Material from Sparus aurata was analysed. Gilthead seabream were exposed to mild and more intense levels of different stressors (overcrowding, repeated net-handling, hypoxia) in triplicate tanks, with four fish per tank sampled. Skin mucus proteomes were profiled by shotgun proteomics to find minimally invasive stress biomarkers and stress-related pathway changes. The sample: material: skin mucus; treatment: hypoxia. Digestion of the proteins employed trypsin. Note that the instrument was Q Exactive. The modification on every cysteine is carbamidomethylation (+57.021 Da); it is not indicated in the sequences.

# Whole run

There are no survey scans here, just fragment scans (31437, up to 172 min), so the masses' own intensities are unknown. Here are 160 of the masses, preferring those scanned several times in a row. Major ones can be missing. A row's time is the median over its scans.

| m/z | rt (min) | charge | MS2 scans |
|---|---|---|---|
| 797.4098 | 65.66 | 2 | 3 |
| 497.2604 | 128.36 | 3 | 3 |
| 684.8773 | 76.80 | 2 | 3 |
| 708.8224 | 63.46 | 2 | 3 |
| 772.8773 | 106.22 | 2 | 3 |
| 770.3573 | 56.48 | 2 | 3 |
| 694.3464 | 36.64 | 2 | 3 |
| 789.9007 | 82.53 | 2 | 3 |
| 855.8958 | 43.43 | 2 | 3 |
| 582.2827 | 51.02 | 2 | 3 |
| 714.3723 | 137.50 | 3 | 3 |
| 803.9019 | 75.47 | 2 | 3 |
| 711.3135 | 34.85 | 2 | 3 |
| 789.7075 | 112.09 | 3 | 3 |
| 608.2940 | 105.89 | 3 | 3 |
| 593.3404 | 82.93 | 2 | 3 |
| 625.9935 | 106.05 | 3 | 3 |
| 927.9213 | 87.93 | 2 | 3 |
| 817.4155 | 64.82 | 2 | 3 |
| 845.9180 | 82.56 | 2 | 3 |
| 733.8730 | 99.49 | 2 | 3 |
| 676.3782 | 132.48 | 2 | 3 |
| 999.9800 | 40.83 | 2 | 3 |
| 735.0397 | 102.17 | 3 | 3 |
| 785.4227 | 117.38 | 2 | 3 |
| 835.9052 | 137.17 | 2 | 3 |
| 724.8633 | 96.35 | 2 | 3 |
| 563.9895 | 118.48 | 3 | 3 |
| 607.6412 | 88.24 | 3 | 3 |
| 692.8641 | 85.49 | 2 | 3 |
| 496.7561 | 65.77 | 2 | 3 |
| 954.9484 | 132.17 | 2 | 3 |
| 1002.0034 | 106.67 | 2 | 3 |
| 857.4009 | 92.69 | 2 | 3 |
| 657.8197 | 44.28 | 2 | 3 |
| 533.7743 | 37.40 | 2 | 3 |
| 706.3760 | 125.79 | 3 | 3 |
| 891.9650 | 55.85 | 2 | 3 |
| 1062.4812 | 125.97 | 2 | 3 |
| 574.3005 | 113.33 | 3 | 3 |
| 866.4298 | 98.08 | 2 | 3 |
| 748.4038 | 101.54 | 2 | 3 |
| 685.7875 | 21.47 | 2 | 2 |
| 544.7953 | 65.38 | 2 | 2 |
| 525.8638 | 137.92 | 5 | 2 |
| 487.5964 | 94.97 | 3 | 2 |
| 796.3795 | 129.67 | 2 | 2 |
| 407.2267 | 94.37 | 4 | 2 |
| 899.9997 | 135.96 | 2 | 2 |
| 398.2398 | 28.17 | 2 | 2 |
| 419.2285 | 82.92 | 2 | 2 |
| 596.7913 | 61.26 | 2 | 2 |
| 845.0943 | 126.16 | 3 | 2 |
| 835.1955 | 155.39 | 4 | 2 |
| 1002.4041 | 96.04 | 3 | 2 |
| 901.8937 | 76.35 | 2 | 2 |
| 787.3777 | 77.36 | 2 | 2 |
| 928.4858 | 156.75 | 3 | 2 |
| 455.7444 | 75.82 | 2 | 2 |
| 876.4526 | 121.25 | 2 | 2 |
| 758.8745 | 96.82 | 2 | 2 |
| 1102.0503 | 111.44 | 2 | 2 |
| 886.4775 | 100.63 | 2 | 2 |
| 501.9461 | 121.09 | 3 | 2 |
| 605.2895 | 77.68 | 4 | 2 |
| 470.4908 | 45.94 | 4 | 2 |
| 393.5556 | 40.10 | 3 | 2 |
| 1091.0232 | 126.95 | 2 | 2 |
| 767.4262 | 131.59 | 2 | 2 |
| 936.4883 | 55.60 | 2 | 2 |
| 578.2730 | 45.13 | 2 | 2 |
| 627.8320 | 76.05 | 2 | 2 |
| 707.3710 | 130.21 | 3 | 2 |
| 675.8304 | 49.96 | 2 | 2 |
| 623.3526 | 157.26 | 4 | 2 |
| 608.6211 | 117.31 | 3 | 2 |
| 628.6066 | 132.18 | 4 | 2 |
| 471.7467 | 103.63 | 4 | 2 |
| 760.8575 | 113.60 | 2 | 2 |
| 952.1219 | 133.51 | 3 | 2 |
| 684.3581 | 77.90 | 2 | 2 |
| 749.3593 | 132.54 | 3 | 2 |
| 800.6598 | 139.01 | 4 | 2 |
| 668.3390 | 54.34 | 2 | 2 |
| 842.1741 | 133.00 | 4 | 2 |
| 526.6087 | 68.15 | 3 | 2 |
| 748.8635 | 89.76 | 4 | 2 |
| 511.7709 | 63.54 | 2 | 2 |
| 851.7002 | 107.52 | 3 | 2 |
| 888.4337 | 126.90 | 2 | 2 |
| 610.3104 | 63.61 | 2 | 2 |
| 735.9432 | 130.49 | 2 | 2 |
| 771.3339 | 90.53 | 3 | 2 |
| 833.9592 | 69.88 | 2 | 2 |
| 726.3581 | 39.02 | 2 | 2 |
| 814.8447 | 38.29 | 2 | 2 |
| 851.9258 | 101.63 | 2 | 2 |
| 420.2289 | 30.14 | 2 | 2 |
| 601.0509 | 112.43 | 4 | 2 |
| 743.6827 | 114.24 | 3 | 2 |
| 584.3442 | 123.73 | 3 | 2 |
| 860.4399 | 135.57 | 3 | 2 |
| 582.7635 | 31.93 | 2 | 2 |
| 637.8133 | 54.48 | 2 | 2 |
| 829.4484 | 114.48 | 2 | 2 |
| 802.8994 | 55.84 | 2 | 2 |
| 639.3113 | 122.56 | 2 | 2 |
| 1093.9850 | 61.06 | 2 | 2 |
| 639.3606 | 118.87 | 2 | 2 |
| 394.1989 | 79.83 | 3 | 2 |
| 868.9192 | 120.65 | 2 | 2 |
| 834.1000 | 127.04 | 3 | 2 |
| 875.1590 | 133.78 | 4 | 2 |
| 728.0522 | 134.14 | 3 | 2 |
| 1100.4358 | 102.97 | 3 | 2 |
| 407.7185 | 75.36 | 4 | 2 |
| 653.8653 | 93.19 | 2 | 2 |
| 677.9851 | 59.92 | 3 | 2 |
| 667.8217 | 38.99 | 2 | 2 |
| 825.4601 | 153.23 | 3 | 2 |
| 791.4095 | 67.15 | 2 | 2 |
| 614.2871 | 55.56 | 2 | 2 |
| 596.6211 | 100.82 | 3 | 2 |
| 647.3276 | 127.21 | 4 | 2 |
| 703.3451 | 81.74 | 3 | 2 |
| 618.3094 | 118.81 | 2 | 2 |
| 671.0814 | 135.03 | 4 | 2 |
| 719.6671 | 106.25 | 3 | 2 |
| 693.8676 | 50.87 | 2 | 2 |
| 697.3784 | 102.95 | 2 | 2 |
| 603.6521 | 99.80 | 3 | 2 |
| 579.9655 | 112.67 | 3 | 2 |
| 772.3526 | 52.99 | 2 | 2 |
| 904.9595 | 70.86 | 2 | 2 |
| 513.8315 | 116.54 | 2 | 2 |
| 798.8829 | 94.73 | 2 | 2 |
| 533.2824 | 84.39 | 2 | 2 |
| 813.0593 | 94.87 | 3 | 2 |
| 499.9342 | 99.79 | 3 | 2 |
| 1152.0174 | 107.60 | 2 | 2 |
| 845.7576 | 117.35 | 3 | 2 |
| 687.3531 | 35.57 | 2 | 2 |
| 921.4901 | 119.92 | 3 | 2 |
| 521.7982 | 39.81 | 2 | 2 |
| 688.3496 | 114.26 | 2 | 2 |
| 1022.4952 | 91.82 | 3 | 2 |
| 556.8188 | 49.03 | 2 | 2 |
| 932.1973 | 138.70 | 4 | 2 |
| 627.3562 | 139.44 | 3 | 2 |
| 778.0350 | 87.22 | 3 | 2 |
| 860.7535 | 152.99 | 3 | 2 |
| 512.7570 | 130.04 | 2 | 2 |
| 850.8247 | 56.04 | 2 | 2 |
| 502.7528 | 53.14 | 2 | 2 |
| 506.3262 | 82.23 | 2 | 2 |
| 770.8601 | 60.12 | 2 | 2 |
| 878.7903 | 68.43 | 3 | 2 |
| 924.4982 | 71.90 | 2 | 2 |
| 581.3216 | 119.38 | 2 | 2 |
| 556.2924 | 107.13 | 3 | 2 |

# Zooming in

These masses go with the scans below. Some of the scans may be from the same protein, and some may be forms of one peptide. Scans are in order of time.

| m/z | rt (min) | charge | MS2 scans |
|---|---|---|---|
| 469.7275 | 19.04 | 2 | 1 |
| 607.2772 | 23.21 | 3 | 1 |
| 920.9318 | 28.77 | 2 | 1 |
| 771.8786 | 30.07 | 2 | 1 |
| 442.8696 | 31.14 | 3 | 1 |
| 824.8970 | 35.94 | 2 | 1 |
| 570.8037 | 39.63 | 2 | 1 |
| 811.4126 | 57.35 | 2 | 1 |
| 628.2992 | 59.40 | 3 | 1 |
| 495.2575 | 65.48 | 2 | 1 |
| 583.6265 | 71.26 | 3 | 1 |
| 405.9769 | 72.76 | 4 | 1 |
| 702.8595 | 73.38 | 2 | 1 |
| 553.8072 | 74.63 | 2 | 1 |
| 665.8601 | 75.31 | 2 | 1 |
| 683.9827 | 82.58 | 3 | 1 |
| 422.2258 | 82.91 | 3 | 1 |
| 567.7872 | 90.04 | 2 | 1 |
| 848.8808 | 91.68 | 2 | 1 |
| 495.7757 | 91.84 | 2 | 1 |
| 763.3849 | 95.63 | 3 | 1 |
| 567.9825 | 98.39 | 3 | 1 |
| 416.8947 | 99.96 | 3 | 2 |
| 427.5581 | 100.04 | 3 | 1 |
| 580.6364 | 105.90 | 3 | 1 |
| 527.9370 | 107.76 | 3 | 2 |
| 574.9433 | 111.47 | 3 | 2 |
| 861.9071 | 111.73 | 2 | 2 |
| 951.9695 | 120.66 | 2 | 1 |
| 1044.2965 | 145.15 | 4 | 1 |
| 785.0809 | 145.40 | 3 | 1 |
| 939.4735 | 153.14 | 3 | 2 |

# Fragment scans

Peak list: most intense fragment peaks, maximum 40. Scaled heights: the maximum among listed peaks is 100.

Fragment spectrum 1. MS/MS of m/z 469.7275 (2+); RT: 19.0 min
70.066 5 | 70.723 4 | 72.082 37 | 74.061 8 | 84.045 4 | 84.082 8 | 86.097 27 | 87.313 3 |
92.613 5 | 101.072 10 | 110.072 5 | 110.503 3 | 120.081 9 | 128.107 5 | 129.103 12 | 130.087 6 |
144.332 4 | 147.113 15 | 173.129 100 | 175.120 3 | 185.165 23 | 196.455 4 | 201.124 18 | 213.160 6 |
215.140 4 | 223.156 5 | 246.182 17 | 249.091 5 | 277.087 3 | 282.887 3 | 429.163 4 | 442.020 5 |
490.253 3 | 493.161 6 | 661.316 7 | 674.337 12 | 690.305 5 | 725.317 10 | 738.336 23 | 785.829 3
Suggested sequence: TVTM[Oxidation]EDVK
Certainty: 0.99
Protein: AP-1 complex subunit mu-2 (AP1M2, A0A671YQC3)
Fragment matches:
72.082 → Imm-V
74.061 → a1
84.045 → Imm-E-H2O
84.082 → Imm-K-NH3
129.103 → y1-H2O
130.087 → y1-NH3
147.113 → y1
173.129 → a2
201.124 → b2
246.182 → y2
249.091 → internal TM[Oxidation]
277.087 → internal M[Oxidation]E
490.253 → y4
493.161 → internal TM[Oxidation]ED
674.337 → y6-CH4SO
738.336 → y6

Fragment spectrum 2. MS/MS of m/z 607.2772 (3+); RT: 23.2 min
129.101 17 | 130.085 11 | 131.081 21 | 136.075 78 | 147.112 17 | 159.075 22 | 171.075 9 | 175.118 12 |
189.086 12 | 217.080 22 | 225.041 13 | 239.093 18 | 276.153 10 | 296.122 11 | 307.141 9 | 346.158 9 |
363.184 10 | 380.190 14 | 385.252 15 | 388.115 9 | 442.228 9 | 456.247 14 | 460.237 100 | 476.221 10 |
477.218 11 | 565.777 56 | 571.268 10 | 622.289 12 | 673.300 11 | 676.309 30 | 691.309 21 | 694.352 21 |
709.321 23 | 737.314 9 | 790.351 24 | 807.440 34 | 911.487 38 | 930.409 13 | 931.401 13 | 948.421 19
Suggested sequence: ELHNQSYGTNSEPSEK
Certainty: 0.99
Protein: Potassium channel tetramerization domain containing 5 (KCTD5, A0A671W5T2)
Fragment matches:
129.101 → y1-H2O
130.085 → y1-NH3
131.081 → internal GT-CO
136.075 → Imm-Y
147.112 → y1
159.075 → internal GT
189.086 → internal SE-CO
217.080 → internal SE
276.153 → y2
346.158 → y3-NH3
363.184 → y3
380.190 → b3
442.228 → y4-H2O
460.237 → y4
476.221 → b4-H2O
571.268 → y5-H2O
622.289 → b5
676.309 → y6
691.309 → b6-H2O
709.321 → b6
790.351 → y7
930.409 → y9-H2O
931.401 → y9-NH3
948.421 → y9

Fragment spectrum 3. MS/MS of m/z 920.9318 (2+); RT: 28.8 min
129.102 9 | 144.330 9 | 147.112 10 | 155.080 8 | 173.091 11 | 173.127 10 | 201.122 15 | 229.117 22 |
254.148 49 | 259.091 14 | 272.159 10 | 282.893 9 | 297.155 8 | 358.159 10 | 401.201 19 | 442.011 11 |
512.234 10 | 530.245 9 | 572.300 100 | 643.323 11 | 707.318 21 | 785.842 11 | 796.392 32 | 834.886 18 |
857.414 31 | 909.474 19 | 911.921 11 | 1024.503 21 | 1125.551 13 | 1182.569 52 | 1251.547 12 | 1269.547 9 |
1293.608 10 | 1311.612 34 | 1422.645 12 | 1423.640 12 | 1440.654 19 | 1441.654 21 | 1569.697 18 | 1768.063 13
Suggested sequence: ATVEEEGTDISHPAQEK
Certainty: 0.99
Protein: Uncharacterized protein (LOC115568978, A0A671UC62)
Fragment matches:
129.102 → y1-H2O
147.112 → y1
155.080 → b2-H2O
173.091 → b2
173.127 → internal TV-CO
201.122 → internal TV
229.117 → internal VE
254.148 → b3-H2O
259.091 → internal EE
272.159 → b3
297.155 → internal PAQ
358.159 → internal VEE
401.201 → b4
512.234 → b5-H2O
530.245 → b5
572.300 → y5
796.392 → y7
834.886 → y15^2+
909.474 → y8
911.921 → precursor-H2O^2+
1024.503 → y9
1125.551 → y10
1182.569 → y11
1251.547 → b12-H2O
1269.547 → b12
1293.608 → y12-H2O
1311.612 → y12
1422.645 → y13-H2O
1423.640 → y13-NH3
1440.654 → y13
1441.654 → y13 iso1
1569.697 → y14

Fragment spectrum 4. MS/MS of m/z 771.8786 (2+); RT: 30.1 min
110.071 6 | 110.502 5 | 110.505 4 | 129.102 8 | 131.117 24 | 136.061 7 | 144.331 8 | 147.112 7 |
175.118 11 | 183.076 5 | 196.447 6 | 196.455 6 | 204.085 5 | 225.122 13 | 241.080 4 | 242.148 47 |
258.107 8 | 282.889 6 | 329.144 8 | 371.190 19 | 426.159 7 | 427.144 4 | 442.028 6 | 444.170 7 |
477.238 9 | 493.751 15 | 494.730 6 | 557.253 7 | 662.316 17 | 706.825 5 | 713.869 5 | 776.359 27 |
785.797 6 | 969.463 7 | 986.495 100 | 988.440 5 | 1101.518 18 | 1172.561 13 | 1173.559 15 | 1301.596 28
Suggested sequence: IQEADPINGQSSQR
Certainty: 0.99
Protein: Uncharacterized protein (myo9b, A0A671YW49)
Fragment matches:
175.118 → y1
225.122 → b2-NH3
242.148 → b2
258.107 → internal QE
329.144 → internal QEA
371.190 → b3
444.170 → internal QEAD
477.238 → y4
493.751 → y9^2+
557.253 → b5
662.316 → y6
706.825 → y13-NH3^2+
776.359 → y7
969.463 → y9-NH3
986.495 → y9
1101.518 → y10
1172.561 → y11
1173.559 → y11 iso1
1301.596 → y12

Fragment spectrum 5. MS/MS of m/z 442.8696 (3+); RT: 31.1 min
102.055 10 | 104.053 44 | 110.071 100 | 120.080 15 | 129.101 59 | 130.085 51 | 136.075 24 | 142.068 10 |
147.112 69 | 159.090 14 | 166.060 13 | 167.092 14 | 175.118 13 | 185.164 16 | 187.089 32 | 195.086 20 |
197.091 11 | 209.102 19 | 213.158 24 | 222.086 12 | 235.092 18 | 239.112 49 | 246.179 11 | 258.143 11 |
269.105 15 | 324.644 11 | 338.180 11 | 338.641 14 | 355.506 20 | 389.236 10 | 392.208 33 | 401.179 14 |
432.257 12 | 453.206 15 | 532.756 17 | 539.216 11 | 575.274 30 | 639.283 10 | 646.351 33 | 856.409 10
Suggested sequence: MMHASQDHLEK
Certainty: 0.90
Protein: Nucleoside diphosphate kinase (LOC115571334, A0A671VSM6)
Fragment matches:
102.055 → Imm-E
104.053 → Imm-M
110.071 → Imm-H
129.101 → y1-H2O
130.085 → y1-NH3
147.112 → y1
235.092 → a2
258.143 → y2-H2O
355.506 → y9^3+
389.236 → y3
532.756 → y9^2+
856.409 → y7
Another precursor seems to contribute: THVDWVK, 2+, precursor 442.74. Ions: b2 239.112, y2 246.179, b3 338.180, y3 432.257, b4 453.206, y5 646.351

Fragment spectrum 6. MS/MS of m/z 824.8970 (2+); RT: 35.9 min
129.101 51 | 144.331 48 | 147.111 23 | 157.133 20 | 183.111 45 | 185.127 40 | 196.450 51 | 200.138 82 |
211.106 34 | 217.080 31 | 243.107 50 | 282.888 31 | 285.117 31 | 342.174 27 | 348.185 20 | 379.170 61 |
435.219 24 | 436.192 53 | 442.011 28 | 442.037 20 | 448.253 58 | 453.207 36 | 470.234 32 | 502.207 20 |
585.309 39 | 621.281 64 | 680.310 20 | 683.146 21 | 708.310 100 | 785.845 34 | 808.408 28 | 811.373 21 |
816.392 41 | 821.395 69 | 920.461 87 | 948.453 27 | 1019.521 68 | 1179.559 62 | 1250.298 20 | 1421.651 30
Suggested sequence: QVNQCVVISGESGSGK
Certainty: 0.90
Protein: Uncharacterized protein (myo9b, A0A671YW49)
Fragment matches:
129.101 → y1-H2O
147.111 → y1
200.138 → a2
211.106 → b2-NH3
217.080 → internal ES
243.107 → internal NQ
342.174 → b3
348.185 → y4
435.219 → y5
453.207 → b4-NH3
470.234 → b4
502.207 → internal VNQC
621.281 → y7
708.310 → y8
811.373 → b7-NH3
816.392 → precursor-NH3^2+
821.395 → y9
920.461 → y10
1019.521 → y11
1179.559 → y12
1421.651 → y14

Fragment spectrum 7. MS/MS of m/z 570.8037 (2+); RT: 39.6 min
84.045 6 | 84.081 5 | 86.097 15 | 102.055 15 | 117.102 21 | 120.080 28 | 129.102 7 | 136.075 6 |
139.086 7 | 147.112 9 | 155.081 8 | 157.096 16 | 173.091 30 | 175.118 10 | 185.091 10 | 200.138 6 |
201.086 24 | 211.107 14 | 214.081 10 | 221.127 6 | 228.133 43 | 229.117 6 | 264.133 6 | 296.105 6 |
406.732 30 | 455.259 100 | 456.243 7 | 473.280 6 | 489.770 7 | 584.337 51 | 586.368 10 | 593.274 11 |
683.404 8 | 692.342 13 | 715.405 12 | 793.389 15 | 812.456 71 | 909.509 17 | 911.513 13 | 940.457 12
Suggested sequence: GSSPPELQAVR
Certainty: 0.99
Protein: Coatomer subunit epsilon (COPE, A0A671YRG1)
Fragment matches:
84.045 → Imm-E-H2O
86.097 → Imm-L/I
102.055 → Imm-E
157.096 → internal SP-CO
175.118 → y1
185.091 → internal SP
214.081 → b3-H2O
406.732 → y7^2+
455.259 → y8^2+
473.280 → y4
489.770 → y9-H2O^2+
586.368 → y5
715.405 → y6
812.456 → y7
909.509 → y8
Another precursor seems to contribute: VQVEVPPTAAK, 2+, precursor 569.83. Ions: y1 147.112, b2 228.133, b4 456.243, y6 584.337, y7 683.404, y9 911.513

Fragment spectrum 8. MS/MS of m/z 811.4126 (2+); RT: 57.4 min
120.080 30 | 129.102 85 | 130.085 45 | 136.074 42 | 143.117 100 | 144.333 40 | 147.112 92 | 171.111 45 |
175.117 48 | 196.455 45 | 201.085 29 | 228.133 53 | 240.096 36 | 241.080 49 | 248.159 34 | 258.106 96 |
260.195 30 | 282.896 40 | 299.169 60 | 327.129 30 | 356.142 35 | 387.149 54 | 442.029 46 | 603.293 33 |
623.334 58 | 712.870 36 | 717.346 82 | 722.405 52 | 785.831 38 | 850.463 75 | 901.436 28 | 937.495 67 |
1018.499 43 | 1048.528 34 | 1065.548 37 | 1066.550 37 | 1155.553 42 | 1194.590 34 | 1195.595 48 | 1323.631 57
Suggested sequence: AVQEEQSGAVYEAIK
Certainty: 0.90
Protein: F-box only protein (FBXO9, A0A671YQ51)
Fragment matches:
129.102 → y1-H2O
130.085 → y1-NH3
136.074 → Imm-Y
143.117 → a2
147.112 → y1
171.111 → b2
201.085 → internal EA
228.133 → internal VQ
240.096 → internal QE-H2O
258.106 → internal QE
260.195 → y2
299.169 → b3
387.149 → internal QEE
623.334 → y5
717.346 → y13-H2O^2+
722.405 → y6
850.463 → y8
937.495 → y9
1048.528 → y10-NH3
1065.548 → y10
1066.550 → y10 iso1
1194.590 → y11
1195.595 → y11 iso1
1323.631 → y12

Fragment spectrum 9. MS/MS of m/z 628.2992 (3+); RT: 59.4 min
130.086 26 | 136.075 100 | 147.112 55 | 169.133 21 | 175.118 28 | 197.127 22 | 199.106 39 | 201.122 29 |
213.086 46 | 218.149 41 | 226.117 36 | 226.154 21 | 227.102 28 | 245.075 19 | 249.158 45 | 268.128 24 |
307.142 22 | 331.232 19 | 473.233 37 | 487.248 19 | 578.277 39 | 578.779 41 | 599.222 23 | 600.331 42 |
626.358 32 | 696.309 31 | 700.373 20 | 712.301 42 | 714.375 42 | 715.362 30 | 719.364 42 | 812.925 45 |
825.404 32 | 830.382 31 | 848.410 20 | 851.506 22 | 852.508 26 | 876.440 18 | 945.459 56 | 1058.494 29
Suggested sequence: GEM[Oxidation]HQIPTMQNGPDLAK
Certainty: 0.98
Protein: Branched-chain-amino-acid aminotransferase (BCAT2, A0A671XCP9)
Fragment matches:
130.086 → y1-NH3
147.112 → y1
201.122 → y2-NH3
218.149 → y2
331.232 → y3
599.222 → b5
600.331 → y6
712.301 → b6
714.375 → y7
825.404 → y8-NH3

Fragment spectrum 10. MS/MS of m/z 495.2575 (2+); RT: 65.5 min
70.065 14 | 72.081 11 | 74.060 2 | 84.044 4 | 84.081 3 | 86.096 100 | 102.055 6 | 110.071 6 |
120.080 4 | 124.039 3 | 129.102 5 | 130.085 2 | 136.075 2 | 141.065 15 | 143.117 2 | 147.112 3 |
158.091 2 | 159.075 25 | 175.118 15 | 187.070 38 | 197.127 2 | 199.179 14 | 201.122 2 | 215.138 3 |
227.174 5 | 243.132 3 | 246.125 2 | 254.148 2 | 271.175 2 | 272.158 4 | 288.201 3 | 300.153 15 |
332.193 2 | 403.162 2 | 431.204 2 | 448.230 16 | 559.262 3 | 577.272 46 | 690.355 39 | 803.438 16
Suggested sequence: GELLECIR
Certainty: 0.99
Protein: Branched-chain-amino-acid aminotransferase (BCAT2, A0A671XCP9)
Fragment matches:
84.044 → Imm-E-H2O
86.096 → Imm-L/I
102.055 → Imm-E
158.091 → y1-NH3
159.075 → a2
175.118 → y1
187.070 → b2
199.179 → internal LL-CO
215.138 → internal EL-CO
227.174 → internal LL
243.132 → internal EL
271.175 → y2-NH3
272.158 → a3
288.201 → y2
300.153 → b3
403.162 → internal LEC
431.204 → y3-NH3
448.230 → y3
559.262 → y4-H2O
577.272 → y4
690.355 → y5
803.438 → y6

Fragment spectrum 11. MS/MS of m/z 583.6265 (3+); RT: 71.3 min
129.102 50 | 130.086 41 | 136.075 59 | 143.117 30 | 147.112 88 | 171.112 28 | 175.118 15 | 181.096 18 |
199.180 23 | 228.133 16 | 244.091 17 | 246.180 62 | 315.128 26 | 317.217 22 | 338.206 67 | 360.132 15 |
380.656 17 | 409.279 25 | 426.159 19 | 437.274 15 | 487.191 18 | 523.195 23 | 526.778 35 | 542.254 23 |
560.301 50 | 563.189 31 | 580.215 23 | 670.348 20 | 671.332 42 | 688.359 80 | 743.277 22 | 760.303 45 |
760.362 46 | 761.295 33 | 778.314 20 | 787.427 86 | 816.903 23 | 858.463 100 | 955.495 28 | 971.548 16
Suggested sequence: MGGNYGPTIAVQNEAVK
Certainty: 0.99
Protein: Branched-chain-amino-acid aminotransferase (BCAT2, A0A671XCP9)
Fragment matches:
129.102 → y1-H2O
130.086 → y1-NH3
136.075 → Imm-Y
143.117 → internal AV-CO
147.112 → y1
171.112 → internal AV
228.133 → internal VQ
244.091 → internal NE
246.180 → y2
315.128 → internal NEA
317.217 → y3
360.132 → b4
523.195 → b5
560.301 → y5
563.189 → b6-NH3
580.215 → b6
670.348 → y6-H2O
671.332 → y6-NH3
688.359 → y6
760.303 → b8-H2O
761.295 → b8-NH3
778.314 → b8
787.427 → y7
858.463 → y8
971.548 → y9

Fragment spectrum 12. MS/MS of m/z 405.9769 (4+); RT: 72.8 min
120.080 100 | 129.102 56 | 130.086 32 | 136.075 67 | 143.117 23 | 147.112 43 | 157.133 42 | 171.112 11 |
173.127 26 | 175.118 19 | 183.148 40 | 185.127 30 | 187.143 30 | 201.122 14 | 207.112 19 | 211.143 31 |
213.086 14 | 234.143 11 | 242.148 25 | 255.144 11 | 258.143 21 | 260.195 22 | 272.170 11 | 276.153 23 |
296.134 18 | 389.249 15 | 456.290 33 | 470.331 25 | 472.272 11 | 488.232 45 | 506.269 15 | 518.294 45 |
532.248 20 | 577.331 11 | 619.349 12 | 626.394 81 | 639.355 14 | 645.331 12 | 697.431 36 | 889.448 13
Suggested sequence: ISAHPILSYNQHLK
Certainty: 0.99
Protein: Sorting nexin 7 (SNX7, A0A671WJ47)
Fragment matches:
129.102 → y1-H2O
130.086 → y1-NH3
136.075 → Imm-Y
147.112 → y1
173.127 → a2
201.122 → b2
260.195 → y2
296.134 → internal SAH
506.269 → b5
619.349 → b6
639.355 → y5
889.448 → y7

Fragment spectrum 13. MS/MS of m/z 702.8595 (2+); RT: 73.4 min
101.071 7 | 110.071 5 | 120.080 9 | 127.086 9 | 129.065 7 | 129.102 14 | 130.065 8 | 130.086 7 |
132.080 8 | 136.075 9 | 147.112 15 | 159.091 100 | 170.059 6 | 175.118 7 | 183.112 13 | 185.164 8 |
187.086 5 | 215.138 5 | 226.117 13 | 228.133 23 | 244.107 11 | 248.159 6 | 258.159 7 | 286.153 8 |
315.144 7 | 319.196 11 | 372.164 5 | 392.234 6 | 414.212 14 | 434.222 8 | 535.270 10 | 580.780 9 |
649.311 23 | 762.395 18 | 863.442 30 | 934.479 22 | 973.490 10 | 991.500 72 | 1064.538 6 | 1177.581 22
Suggested sequence: GAVWGATLNTDATK
Certainty: 0.99
Protein: Serine-threonine kinase receptor-associated protein (STRAP, A0A671V5K3)
Fragment matches:
101.071 → a2
129.065 → b2
129.102 → y1-H2O
130.086 → y1-NH3
147.112 → y1
159.091 → Imm-W
215.138 → internal TL
228.133 → b3
244.107 → internal WG
248.159 → y2
258.159 → internal VW-CO
286.153 → internal VW
315.144 → internal WGA
319.196 → y3
414.212 → b4
434.222 → y4
535.270 → y5
580.780 → y11-NH3^2+
649.311 → y6
762.395 → y7
863.442 → y8
934.479 → y9
973.490 → y10-H2O
991.500 → y10
1177.581 → y11

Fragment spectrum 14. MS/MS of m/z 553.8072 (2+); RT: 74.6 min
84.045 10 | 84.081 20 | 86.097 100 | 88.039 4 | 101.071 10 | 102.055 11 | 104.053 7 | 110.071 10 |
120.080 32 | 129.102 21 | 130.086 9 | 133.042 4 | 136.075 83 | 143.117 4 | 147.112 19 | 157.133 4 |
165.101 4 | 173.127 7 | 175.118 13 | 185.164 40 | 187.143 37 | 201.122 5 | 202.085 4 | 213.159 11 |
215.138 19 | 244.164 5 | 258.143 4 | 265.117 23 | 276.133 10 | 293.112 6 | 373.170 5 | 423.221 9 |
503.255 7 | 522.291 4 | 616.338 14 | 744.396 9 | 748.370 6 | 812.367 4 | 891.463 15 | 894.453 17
Suggested sequence: VLGSEVVFEK
Certainty: 0.90
Protein: Signal recognition particle subunit SRP72 (SRP72, A0A671UWD8)
Fragment matches:
84.045 → Imm-E-H2O
84.081 → Imm-K-NH3
86.097 → Imm-L/I
102.055 → Imm-E
120.080 → Imm-F
129.102 → y1-H2O
130.086 → y1-NH3
147.112 → y1
185.164 → a2
213.159 → b2
258.143 → y2-H2O
373.170 → internal GSEV
423.221 → y3
522.291 → y4
894.453 → y8

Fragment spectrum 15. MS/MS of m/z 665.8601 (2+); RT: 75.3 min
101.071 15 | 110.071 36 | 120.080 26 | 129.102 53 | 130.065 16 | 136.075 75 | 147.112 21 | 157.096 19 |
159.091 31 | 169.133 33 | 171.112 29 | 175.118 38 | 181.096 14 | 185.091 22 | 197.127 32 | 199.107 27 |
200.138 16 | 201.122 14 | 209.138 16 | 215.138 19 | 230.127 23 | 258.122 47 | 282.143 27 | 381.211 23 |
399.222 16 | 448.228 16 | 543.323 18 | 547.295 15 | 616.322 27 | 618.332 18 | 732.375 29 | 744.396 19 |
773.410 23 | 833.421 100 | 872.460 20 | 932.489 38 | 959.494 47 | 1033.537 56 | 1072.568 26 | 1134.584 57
Suggested sequence: VPTTVTNAVSWR
Certainty: 0.99
Protein: AP-1 complex subunit mu-2 (AP1M2, A0A671YQC3)
Fragment matches:
159.091 → Imm-W
169.133 → a2
171.112 → internal AV
175.118 → y1
181.096 → internal PT-H2O
197.127 → b2
199.107 → internal PT
201.122 → internal TV
381.211 → b4-H2O
399.222 → b4
448.228 → y3
547.295 → y4
616.322 → y11^2+
618.332 → y5
732.375 → y6
833.421 → y7
932.489 → y8
1033.537 → y9
1134.584 → y10

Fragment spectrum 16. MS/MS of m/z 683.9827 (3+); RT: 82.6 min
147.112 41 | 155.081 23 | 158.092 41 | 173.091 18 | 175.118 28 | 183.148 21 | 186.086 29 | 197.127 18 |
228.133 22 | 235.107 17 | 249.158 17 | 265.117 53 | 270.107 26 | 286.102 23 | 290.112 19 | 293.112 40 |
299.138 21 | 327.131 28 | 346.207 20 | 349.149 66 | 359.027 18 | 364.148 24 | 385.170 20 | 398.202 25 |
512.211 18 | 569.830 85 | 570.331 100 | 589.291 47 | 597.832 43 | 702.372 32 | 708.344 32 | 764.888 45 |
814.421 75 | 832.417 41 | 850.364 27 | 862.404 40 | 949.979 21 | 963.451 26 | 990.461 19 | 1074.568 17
Suggested sequence: NAYYIGSYQQCINEAQK
Certainty: 0.99
Protein: Coatomer subunit epsilon (COPE, A0A671YRG1)
Fragment matches:
147.112 → y1
158.092 → a2
186.086 → b2
346.207 → y3
349.149 → b3
512.211 → b4
589.291 → y5
702.372 → y6
862.404 → y7
990.461 → y8

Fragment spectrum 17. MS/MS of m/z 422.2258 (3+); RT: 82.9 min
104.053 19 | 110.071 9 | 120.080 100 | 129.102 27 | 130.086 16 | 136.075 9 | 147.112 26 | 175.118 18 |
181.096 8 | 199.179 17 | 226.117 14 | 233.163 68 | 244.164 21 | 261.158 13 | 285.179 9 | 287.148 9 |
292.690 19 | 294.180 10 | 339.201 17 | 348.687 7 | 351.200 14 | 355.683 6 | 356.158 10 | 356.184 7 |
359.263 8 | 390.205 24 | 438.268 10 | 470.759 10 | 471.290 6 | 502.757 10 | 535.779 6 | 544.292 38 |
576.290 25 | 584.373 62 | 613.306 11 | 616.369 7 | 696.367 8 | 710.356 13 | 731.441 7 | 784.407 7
Suggested sequence: LFRPMLNM[Oxidation]AR
Certainty: 0.35
Competing matches: LFRPM[Oxidation]LNMAR - 0.20; other - 0.45
Localization is not certain.
Protein: Branched-chain-amino-acid aminotransferase (BCAT2, A0A671XCP9), if the peptide is right
Fragment matches under the best match:
104.053 → Imm-M
120.080 → Imm-F
175.118 → y1
233.163 → a2
261.158 → b2
470.759 → y8-CH4SO^2+
502.757 → y8^2+
544.292 → y9-CH4SO^2+
576.290 → y9^2+

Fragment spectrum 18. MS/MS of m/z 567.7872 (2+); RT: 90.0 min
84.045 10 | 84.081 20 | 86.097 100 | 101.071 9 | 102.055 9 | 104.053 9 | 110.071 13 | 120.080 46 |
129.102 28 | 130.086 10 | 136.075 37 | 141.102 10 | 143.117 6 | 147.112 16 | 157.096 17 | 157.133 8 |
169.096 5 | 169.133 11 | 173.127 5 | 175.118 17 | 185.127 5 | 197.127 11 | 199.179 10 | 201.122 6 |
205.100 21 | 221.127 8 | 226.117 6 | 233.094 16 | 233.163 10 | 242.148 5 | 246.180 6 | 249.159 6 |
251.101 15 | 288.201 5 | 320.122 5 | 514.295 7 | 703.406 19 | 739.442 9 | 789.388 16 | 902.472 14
Suggested sequence: TMLSGMPELR
Certainty: 0.99
Protein: AP-1 complex subunit mu-2 (AP1M2, A0A671YQC3)
Fragment matches:
84.045 → Imm-E-H2O
86.097 → Imm-L/I
102.055 → Imm-E
104.053 → Imm-M
175.118 → y1
205.100 → a2
233.094 → b2
288.201 → y2
514.295 → y4
789.388 → y7
902.472 → y8

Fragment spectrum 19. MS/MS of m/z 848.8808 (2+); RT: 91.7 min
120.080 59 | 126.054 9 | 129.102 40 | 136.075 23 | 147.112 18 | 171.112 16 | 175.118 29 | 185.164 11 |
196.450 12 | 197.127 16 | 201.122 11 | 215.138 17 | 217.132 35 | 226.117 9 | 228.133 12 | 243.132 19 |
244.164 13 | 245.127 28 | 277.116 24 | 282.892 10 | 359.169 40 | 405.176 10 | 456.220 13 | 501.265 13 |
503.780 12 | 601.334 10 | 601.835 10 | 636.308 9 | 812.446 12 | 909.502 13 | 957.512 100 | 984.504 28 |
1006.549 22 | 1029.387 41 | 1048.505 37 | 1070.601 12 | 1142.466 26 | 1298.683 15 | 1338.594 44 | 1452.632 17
Suggested sequence: PFNPVLGETYECDR
Certainty: 0.85
Competing matches: other - 0.15
Protein: Oxysterol-binding protein (OSBPL3, A0A671XYX7)
Fragment matches:
120.080 → Imm-F
136.075 → Imm-Y
175.118 → y1
217.132 → a2
245.127 → b2
359.169 → b3
456.220 → b4
1029.387 → y8
1142.466 → y9
1338.594 → y11
1452.632 → y12

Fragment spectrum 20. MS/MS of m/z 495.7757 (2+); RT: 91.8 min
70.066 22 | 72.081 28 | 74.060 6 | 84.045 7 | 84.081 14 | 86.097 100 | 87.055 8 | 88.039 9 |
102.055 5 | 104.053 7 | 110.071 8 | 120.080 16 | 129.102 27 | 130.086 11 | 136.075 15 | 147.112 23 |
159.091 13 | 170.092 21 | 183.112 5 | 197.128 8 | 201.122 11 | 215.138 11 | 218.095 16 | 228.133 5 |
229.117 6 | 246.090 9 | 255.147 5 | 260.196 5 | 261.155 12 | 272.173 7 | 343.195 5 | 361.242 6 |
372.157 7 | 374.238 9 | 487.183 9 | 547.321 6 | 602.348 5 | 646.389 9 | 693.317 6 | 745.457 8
Suggested sequence: NMVVWTIK
Certainty: 0.99
Protein: AP-1 complex subunit mu-2 (AP1M2, A0A671YQC3)
Fragment matches:
72.081 → Imm-V
74.060 → Imm-T
84.081 → Imm-K-NH3
86.097 → Imm-L/I
87.055 → a1
104.053 → Imm-M
129.102 → y1-H2O
130.086 → y1-NH3
147.112 → y1
159.091 → Imm-W
197.128 → internal TI-H2O
215.138 → internal TI
218.095 → a2
246.090 → b2
260.196 → y2
361.242 → y3
547.321 → y4
646.389 → y5
745.457 → y6

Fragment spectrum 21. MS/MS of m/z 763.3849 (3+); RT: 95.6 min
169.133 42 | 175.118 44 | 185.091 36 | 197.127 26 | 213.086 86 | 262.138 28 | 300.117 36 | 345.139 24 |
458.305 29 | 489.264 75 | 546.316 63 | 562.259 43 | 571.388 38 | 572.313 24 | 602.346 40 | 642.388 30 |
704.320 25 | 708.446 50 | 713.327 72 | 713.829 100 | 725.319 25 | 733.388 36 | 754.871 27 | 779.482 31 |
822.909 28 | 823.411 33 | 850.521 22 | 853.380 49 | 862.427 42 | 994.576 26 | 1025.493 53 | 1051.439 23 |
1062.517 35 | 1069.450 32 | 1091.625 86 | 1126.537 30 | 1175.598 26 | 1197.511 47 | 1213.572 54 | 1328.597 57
Suggested sequence: [Gln->pyro-Glu]-QAIEHYQSEQPGSAAHLALVR
Certainty: 0.99
Protein: Signal recognition particle subunit SRP72 (SRP72, A0A671UWD8)
Fragment matches:
175.118 → y1
345.139 → internal QSE
458.305 → y4
546.316 → y11^2+
562.259 → b5
571.388 → y5
708.446 → y6
725.319 → b6
779.482 → y7
850.521 → y8
853.380 → b7
994.576 → y10
1051.439 → b9-H2O
1069.450 → b9
1091.625 → y11
1197.511 → b10
Another precursor seems to contribute: VPDSTYEMIGGLDK, 2+, precursor 762.87. Ions: b2 197.127, y2 262.138, y5 489.264, y6 602.346, y7 733.388, y8 862.427, y9 1025.493, y10 1126.537, y11 1213.572, y12 1328.597

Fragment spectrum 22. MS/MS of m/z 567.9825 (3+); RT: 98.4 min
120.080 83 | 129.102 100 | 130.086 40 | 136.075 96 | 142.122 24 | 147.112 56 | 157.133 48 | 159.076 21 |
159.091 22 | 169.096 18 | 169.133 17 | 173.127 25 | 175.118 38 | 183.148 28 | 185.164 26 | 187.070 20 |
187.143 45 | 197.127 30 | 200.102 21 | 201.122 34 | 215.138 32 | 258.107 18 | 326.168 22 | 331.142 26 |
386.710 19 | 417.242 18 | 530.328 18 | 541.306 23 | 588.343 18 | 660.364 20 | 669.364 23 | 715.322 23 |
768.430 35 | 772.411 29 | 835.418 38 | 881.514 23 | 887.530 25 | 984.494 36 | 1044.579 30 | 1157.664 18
Suggested sequence: LTMAQLYLVQGHVTK
Certainty: 0.99
Protein: Signal recognition particle subunit SRP72 (SRP72, A0A671UWD8)
Fragment matches:
129.102 → y1-H2O
130.086 → y1-NH3
136.075 → Imm-Y
147.112 → y1
187.143 → a2
197.127 → b2-H2O
215.138 → b2
331.142 → internal MAQ
541.306 → y5
669.364 → y6
768.430 → y7
881.514 → y8
1044.579 → y9
1157.664 → y10

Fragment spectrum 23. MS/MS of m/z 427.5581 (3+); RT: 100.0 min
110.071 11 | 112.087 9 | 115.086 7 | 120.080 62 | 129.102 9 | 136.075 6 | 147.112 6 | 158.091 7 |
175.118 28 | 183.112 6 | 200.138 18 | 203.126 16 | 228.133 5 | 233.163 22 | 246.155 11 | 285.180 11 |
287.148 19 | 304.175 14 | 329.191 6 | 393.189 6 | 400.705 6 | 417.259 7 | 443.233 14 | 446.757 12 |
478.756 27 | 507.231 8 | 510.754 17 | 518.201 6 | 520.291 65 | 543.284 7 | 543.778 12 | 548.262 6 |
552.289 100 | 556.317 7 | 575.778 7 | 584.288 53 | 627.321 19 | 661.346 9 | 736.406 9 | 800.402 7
Suggested sequence: LFRPM[Oxidation]LNM[Oxidation]AR
Certainty: 0.99
Protein: Branched-chain-amino-acid aminotransferase (BCAT2, A0A671XCP9)
Fragment matches:
112.087 → Imm-R-NH3
120.080 → Imm-F
158.091 → y1-NH3
175.118 → y1
233.163 → a2
246.155 → y2
329.191 → y3-CH4SO
393.189 → y3
417.259 → b3
443.233 → y4-CH4SO
478.756 → y8-CH4SO^2+
507.231 → y4
510.754 → y8^2+
548.262 → internal FRPM[Oxidation]
552.289 → y9-CH4SO^2+
556.317 → y5-CH4SO
575.778 → y9-NH3^2+
584.288 → y9^2+
661.346 → b5
800.402 → y7-CH4SO

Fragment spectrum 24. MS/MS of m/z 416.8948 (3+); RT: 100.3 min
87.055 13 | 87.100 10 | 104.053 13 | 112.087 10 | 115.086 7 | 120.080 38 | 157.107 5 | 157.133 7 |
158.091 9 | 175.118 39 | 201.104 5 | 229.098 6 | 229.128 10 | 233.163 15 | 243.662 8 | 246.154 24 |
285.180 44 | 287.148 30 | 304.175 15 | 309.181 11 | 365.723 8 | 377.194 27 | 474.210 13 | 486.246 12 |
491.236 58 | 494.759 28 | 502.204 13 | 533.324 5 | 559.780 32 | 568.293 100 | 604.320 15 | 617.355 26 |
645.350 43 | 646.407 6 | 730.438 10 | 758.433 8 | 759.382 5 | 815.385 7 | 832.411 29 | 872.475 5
Compared with scan 23, this peptide measures about 31.99 Da lighter. Recurring here: scan 23's y1 and y2. Shifted by that mass, divided by the ion's charge: scan 23's y8^2+ to 494.759, y9^2+ to 568.293.
Suggested sequence: LFRPMLNMAR
Certainty: 0.99
Protein: Branched-chain-amino-acid aminotransferase (BCAT2, A0A671XCP9)
Fragment matches:
87.055 → Imm-N
104.053 → Imm-M
112.087 → Imm-R-NH3
120.080 → Imm-F
157.107 → y1-H2O
158.091 → y1-NH3
175.118 → y1
201.104 → internal PM-CO
229.098 → internal PM
229.128 → y2-NH3
233.163 → a2
246.154 → y2
304.175 → internal FR
377.194 → y3
474.210 → y4-NH3
486.246 → y8-NH3^2+
491.236 → y4
494.759 → y8^2+
559.780 → y9-NH3^2+
568.293 → y9^2+
604.320 → y5
617.355 → a5
645.350 → b5
730.438 → a6
758.433 → b6
815.385 → y7-NH3
832.411 → y7
872.475 → b7

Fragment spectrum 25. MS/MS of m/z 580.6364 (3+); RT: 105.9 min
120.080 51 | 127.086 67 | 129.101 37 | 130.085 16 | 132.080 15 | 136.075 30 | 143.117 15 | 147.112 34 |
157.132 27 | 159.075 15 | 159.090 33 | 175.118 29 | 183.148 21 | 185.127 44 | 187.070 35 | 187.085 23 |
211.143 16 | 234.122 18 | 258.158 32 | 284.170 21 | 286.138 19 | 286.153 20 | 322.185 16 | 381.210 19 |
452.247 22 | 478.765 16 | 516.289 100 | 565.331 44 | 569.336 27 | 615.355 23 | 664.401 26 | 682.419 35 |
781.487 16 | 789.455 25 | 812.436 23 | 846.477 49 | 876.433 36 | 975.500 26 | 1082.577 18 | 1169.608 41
Suggested sequence: VWDAVSGDEVLTLAHK
Certainty: 0.99
Protein: Serine-threonine kinase receptor-associated protein (STRAP, A0A671V5K3)
Fragment matches:
129.101 → y1-H2O
130.085 → y1-NH3
147.112 → y1
159.090 → Imm-W
258.158 → a2
284.170 → y2
286.138 → internal DAV
286.153 → b2
322.185 → internal LAH
569.336 → y5
682.419 → y6
781.487 → y7
1082.577 → y10
1169.608 → y11

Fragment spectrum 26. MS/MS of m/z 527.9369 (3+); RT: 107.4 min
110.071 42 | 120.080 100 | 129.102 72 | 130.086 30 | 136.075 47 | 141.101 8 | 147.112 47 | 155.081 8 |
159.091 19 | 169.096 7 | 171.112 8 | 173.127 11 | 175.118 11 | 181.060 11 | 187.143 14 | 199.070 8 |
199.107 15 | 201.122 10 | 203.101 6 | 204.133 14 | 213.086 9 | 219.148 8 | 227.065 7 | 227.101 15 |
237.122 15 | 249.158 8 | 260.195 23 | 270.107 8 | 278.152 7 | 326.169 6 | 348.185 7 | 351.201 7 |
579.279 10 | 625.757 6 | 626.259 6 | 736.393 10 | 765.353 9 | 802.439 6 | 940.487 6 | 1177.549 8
Suggested sequence: LYKPDLSWDSVMK
Certainty: 0.90
Protein: Gamma-interferon-inducible lysosomal thiol reductase (ifi30, B2RFS3)
Fragment matches:
129.102 → y1-H2O
130.086 → y1-NH3
136.075 → Imm-Y
147.112 → y1
159.091 → Imm-W
249.158 → a2
278.152 → y2
326.169 → internal PDL
579.279 → y5
765.353 → y6
1177.549 → y10

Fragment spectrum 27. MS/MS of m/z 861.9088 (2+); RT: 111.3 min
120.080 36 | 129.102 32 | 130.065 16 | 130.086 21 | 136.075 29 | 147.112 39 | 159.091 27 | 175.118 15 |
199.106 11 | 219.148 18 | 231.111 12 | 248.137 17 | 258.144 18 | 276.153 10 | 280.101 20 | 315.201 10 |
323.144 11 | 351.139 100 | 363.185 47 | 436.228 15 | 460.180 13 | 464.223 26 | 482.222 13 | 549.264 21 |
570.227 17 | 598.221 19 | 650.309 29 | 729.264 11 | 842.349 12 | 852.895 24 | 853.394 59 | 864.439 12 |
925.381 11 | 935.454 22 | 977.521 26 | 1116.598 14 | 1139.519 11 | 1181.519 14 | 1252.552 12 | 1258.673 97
Suggested sequence: QFSDHMLTITWSEK
Certainty: 0.99
Protein: Branched-chain-amino-acid aminotransferase (BCAT2, A0A671XCP9)
Fragment matches:
120.080 → Imm-F
129.102 → y1-H2O
130.086 → y1-NH3
147.112 → y1
159.091 → Imm-W
248.137 → a2
258.144 → y2-H2O
276.153 → y2
363.185 → y3
460.180 → b4-H2O
549.264 → y4
598.221 → b5-NH3
650.309 → y5
729.264 → b6-NH3
842.349 → b7-NH3
852.895 → precursor-H2O^2+
853.394 → precursor-NH3^2+
864.439 → y7
977.521 → y8

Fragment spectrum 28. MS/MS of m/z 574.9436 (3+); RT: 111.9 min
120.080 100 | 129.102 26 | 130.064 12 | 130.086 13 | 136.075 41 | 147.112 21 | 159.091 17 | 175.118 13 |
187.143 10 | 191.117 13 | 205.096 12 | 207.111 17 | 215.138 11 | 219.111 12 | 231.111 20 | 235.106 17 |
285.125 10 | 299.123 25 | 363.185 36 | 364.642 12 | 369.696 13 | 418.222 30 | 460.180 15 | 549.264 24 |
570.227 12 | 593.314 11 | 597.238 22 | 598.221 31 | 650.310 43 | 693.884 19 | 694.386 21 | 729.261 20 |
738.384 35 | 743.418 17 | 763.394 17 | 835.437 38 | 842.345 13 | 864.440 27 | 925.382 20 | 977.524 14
The same neutral mass as scan 27, in a different charge state. The peaks in common include that scan's y1, y3, y4, y5, y7 and y8.
Suggested sequence: QFSDHMLTITWSEK
Certainty: 0.99
Protein: Branched-chain-amino-acid aminotransferase (BCAT2, A0A671XCP9)
Fragment matches:
120.080 → Imm-F
129.102 → y1-H2O
130.086 → y1-NH3
147.112 → y1
159.091 → Imm-W
187.143 → internal LT-CO
207.111 → internal FS-CO
215.138 → internal LT
235.106 → internal FS
299.123 → b5-H2O^2+
363.185 → y3
364.642 → b6-H2O^2+
460.180 → b4-H2O
549.264 → y4
597.238 → b5-H2O
598.221 → b5-NH3
650.310 → y5
729.261 → b6-NH3
763.394 → y6
842.345 → b7-NH3
864.440 → y7
977.524 → y8

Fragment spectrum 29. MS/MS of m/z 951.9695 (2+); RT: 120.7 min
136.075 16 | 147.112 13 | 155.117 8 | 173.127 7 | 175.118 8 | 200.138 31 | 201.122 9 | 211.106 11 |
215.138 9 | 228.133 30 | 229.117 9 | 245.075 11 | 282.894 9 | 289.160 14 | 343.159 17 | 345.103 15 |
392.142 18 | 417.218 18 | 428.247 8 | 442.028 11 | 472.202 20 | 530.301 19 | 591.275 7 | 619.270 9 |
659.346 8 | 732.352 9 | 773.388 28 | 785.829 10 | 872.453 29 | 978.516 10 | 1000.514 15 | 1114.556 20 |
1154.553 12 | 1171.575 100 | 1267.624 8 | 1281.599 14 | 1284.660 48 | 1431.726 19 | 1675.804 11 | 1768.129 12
Suggested sequence: NLDEFLGNQVNELQNR
Certainty: 0.99
Protein: Uncharacterized protein (myo9b, A0A671YW49)
Fragment matches:
175.118 → y1
200.138 → a2
201.122 → internal LD-CO
211.106 → b2-NH3
228.133 → b2
229.117 → internal LD
245.075 → internal DE
289.160 → y2
343.159 → b3
392.142 → internal DEF
417.218 → y3
472.202 → b4
530.301 → y4
591.275 → a5
619.270 → b5
659.346 → y5
732.352 → b6
773.388 → y6
872.453 → y7
1000.514 → y8
1114.556 → y9
1154.553 → y10-NH3
1171.575 → y10
1267.624 → y11-NH3
1284.660 → y11
1431.726 → y12
1675.804 → y14

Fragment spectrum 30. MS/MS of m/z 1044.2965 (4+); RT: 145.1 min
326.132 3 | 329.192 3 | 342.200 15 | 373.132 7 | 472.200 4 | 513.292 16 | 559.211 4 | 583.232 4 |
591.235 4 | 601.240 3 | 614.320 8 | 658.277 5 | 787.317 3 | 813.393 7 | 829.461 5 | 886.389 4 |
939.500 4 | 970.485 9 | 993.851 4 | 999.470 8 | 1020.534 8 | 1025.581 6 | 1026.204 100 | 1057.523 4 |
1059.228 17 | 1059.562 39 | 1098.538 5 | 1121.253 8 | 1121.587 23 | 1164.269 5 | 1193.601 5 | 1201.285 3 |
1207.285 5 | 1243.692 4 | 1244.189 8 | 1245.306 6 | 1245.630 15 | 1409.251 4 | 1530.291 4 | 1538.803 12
Suggested sequence: LVEVDQEWVPYSQDASLYLRPTFIGIEPSLGVSRPGR
Certainty: 0.90
Protein: Branched-chain-amino-acid aminotransferase (BCAT2, A0A671XCP9)
Fragment matches:
329.192 → y3
342.200 → b3
373.132 → internal DQE
472.200 → internal EVDQ
513.292 → y10^2+
559.211 → internal DQEW
591.235 → internal PYSQD
813.393 → b7
829.461 → y23^3+
939.500 → y26^3+
993.851 → y27^3+
999.470 → b8
1025.581 → y10
1026.204 → y28^3+
1059.228 → y29^3+
1059.562 → y29^3+ iso1
1098.538 → b9
1121.253 → y30^3+
1121.587 → y30^3+ iso1
1164.269 → y31^3+
1243.692 → y23^2+
1244.189 → y23^2+ iso1
1245.306 → y33^3+
1245.630 → y33^3+ iso1
1530.291 → y28-NH3^2+
1538.803 → y28^2+

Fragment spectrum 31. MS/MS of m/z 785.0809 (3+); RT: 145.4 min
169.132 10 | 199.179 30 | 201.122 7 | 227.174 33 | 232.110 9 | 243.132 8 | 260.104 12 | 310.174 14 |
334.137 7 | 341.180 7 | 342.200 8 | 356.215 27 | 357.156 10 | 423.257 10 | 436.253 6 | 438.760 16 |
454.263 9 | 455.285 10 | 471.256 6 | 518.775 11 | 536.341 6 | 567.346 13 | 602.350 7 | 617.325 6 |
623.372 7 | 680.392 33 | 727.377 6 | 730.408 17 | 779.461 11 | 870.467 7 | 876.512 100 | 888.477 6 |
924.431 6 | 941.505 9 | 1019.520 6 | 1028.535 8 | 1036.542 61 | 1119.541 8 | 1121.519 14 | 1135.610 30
Suggested sequence: ILEVFGAGTACVVCPVGSLLYK
Certainty: 0.99
Protein: Branched-chain-amino-acid aminotransferase (BCAT2, A0A671XCP9)
Fragment matches:
199.179 → a2
201.122 → internal SL
227.174 → b2
232.110 → internal CV-CO
243.132 → internal LE
260.104 → internal CV
310.174 → y2
341.180 → internal PVGS
342.200 → internal LEV
356.215 → b3
357.156 → internal VCP
423.257 → y3
438.760 → y8^2+
454.263 → internal PVGSL
455.285 → b4
518.775 → y9^2+
536.341 → y4
567.346 → internal PVGSLL
602.350 → b5
623.372 → y5
680.392 → y6
730.408 → b7
779.461 → y7
870.467 → b9-H2O
876.512 → y8
888.477 → b9
941.505 → b10-H2O
1019.520 → y9-NH3
1036.542 → y9
1119.541 → b11
1135.610 → y10

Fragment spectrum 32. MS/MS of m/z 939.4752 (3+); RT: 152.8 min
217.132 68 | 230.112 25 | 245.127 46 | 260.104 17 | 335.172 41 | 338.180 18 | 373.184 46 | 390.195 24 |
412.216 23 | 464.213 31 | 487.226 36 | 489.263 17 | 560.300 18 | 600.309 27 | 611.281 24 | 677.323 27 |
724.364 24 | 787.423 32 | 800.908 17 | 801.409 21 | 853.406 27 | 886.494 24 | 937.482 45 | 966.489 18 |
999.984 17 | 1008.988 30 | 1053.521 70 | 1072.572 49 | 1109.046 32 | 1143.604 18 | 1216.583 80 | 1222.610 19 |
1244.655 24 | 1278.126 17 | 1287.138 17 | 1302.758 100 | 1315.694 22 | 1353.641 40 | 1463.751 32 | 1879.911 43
Suggested sequence: PFQNLSLHPASSALHYSIELFEGMK
Certainty: 0.99
Protein: Branched-chain-amino-acid aminotransferase (BCAT2, A0A671XCP9)
Fragment matches:
217.132 → a2
245.127 → b2
335.172 → y3
338.180 → internal SLH
373.184 → b3
464.213 → y4
487.226 → b4
600.309 → b5
611.281 → y5
677.323 → y11^2+
724.364 → y6
800.908 → b15^2+
801.409 → b15^2+ iso1
853.406 → y7
937.482 → b8
966.489 → y8
999.984 → y18-H2O^2+
1008.988 → y18^2+
1053.521 → y9
1109.046 → y20^2+
1216.583 → y10
1222.610 → y22^2+
1278.126 → y23-NH3^2+
1353.641 → y11
1463.751 → b14
1879.911 → y17

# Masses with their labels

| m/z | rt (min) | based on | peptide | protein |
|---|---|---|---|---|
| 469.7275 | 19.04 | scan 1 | TVTM[Oxidation]EDVK | AP1M2 |
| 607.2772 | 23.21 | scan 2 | ELHNQSYGTNSEPSEK | KCTD5 |
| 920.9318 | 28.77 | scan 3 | ATVEEEGTDISHPAQEK | Uncharacterized protein (A0A671UC62) |
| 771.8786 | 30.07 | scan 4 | IQEADPINGQSSQR | myo9b |
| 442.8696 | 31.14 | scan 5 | MMHASQDHLEK | Nucleoside diphosphate kinase (A0A671VSM6) |
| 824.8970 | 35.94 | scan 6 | QVNQCVVISGESGSGK | myo9b |
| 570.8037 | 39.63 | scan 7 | GSSPPELQAVR | COPE |
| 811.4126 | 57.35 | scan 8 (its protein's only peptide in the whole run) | AVQEEQSGAVYEAIK | FBXO9 (rests on one peptide) |
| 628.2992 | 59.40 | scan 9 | GEM[Oxidation]HQIPTMQNGPDLAK | BCAT2 |
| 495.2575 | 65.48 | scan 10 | GELLECIR | BCAT2 |
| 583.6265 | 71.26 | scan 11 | MGGNYGPTIAVQNEAVK | BCAT2 |
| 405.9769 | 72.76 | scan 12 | ISAHPILSYNQHLK | SNX7 |
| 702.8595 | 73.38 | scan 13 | GAVWGATLNTDATK | STRAP |
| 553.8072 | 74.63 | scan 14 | VLGSEVVFEK | SRP72 |
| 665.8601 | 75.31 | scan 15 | VPTTVTNAVSWR | AP1M2 |
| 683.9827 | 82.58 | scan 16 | NAYYIGSYQQCINEAQK | COPE |
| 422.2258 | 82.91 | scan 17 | LFRPMLNM[Oxidation]AR (only a guess) | BCAT2, if the peptide is right |
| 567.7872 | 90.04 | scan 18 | TMLSGMPELR | AP1M2 |
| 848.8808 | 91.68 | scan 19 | PFNPVLGETYECDR | OSBPL3 |
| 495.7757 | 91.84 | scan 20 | NMVVWTIK | AP1M2 |
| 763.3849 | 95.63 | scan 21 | [Gln->pyro-Glu]-QAIEHYQSEQPGSAAHLALVR | SRP72 |
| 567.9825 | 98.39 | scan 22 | LTMAQLYLVQGHVTK | SRP72 |
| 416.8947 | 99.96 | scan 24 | LFRPMLNMAR | BCAT2 |
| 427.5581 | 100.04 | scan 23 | LFRPM[Oxidation]LNM[Oxidation]AR | BCAT2 |
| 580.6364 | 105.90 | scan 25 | VWDAVSGDEVLTLAHK | STRAP |
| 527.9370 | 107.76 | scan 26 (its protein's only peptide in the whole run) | LYKPDLSWDSVMK | ifi30 (rests on one peptide) |
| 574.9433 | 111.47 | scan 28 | QFSDHMLTITWSEK | BCAT2 |
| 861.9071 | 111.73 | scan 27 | QFSDHMLTITWSEK | BCAT2 |
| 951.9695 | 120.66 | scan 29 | NLDEFLGNQVNELQNR | myo9b |
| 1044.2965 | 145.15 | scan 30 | LVEVDQEWVPYSQDASLYLRPTFIGIEPSLGVSRPGR | BCAT2 |
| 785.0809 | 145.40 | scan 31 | ILEVFGAGTACVVCPVGSLLYK | BCAT2 |
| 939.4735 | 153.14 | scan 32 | PFQNLSLHPASSALHYSIELFEGMK | BCAT2 |

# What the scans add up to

- Scans 1, 15, 18 and 20: 4 peptides of AP-1 complex subunit mu-2 (AP1M2, A0A671YQC3). These scans cover residues 150-161, 203-212, 231-238 and 340-347 of its 425 residues.
- Scans 4, 6 and 29: 3 peptides of Uncharacterized protein (myo9b, A0A671YW49). These scans cover residues 209-224, 976-989 and 1205-1220 of its 1713 residues.
- Scans 7 and 16: 2 peptides of Coatomer subunit epsilon (COPE, A0A671YRG1). These scans cover residues 16-32 and 67-77 of its 302 residues.
- Scans 9, 10, 11, 23, 24, 27, 28, 30, 31 and 32: 8 peptides of Branched-chain-amino-acid aminotransferase (BCAT2, A0A671XCP9). These scans cover residues 56-69, 79-103, 114-123, 139-146, 148-184, 227-243 and 329-367 of its 390 residues. Scan 17 may belong here too.
- Scans 13 and 25: 2 peptides of Serine-threonine kinase receptor-associated protein (STRAP, A0A671V5K3). These scans cover residues 69-82 and 94-109 of its 341 residues.
- Scans 14, 21 and 22: 3 peptides of Signal recognition particle subunit SRP72 (SRP72, A0A671UWD8). These scans cover residues 71-80, 373-387 and 427-447 of its 668 residues.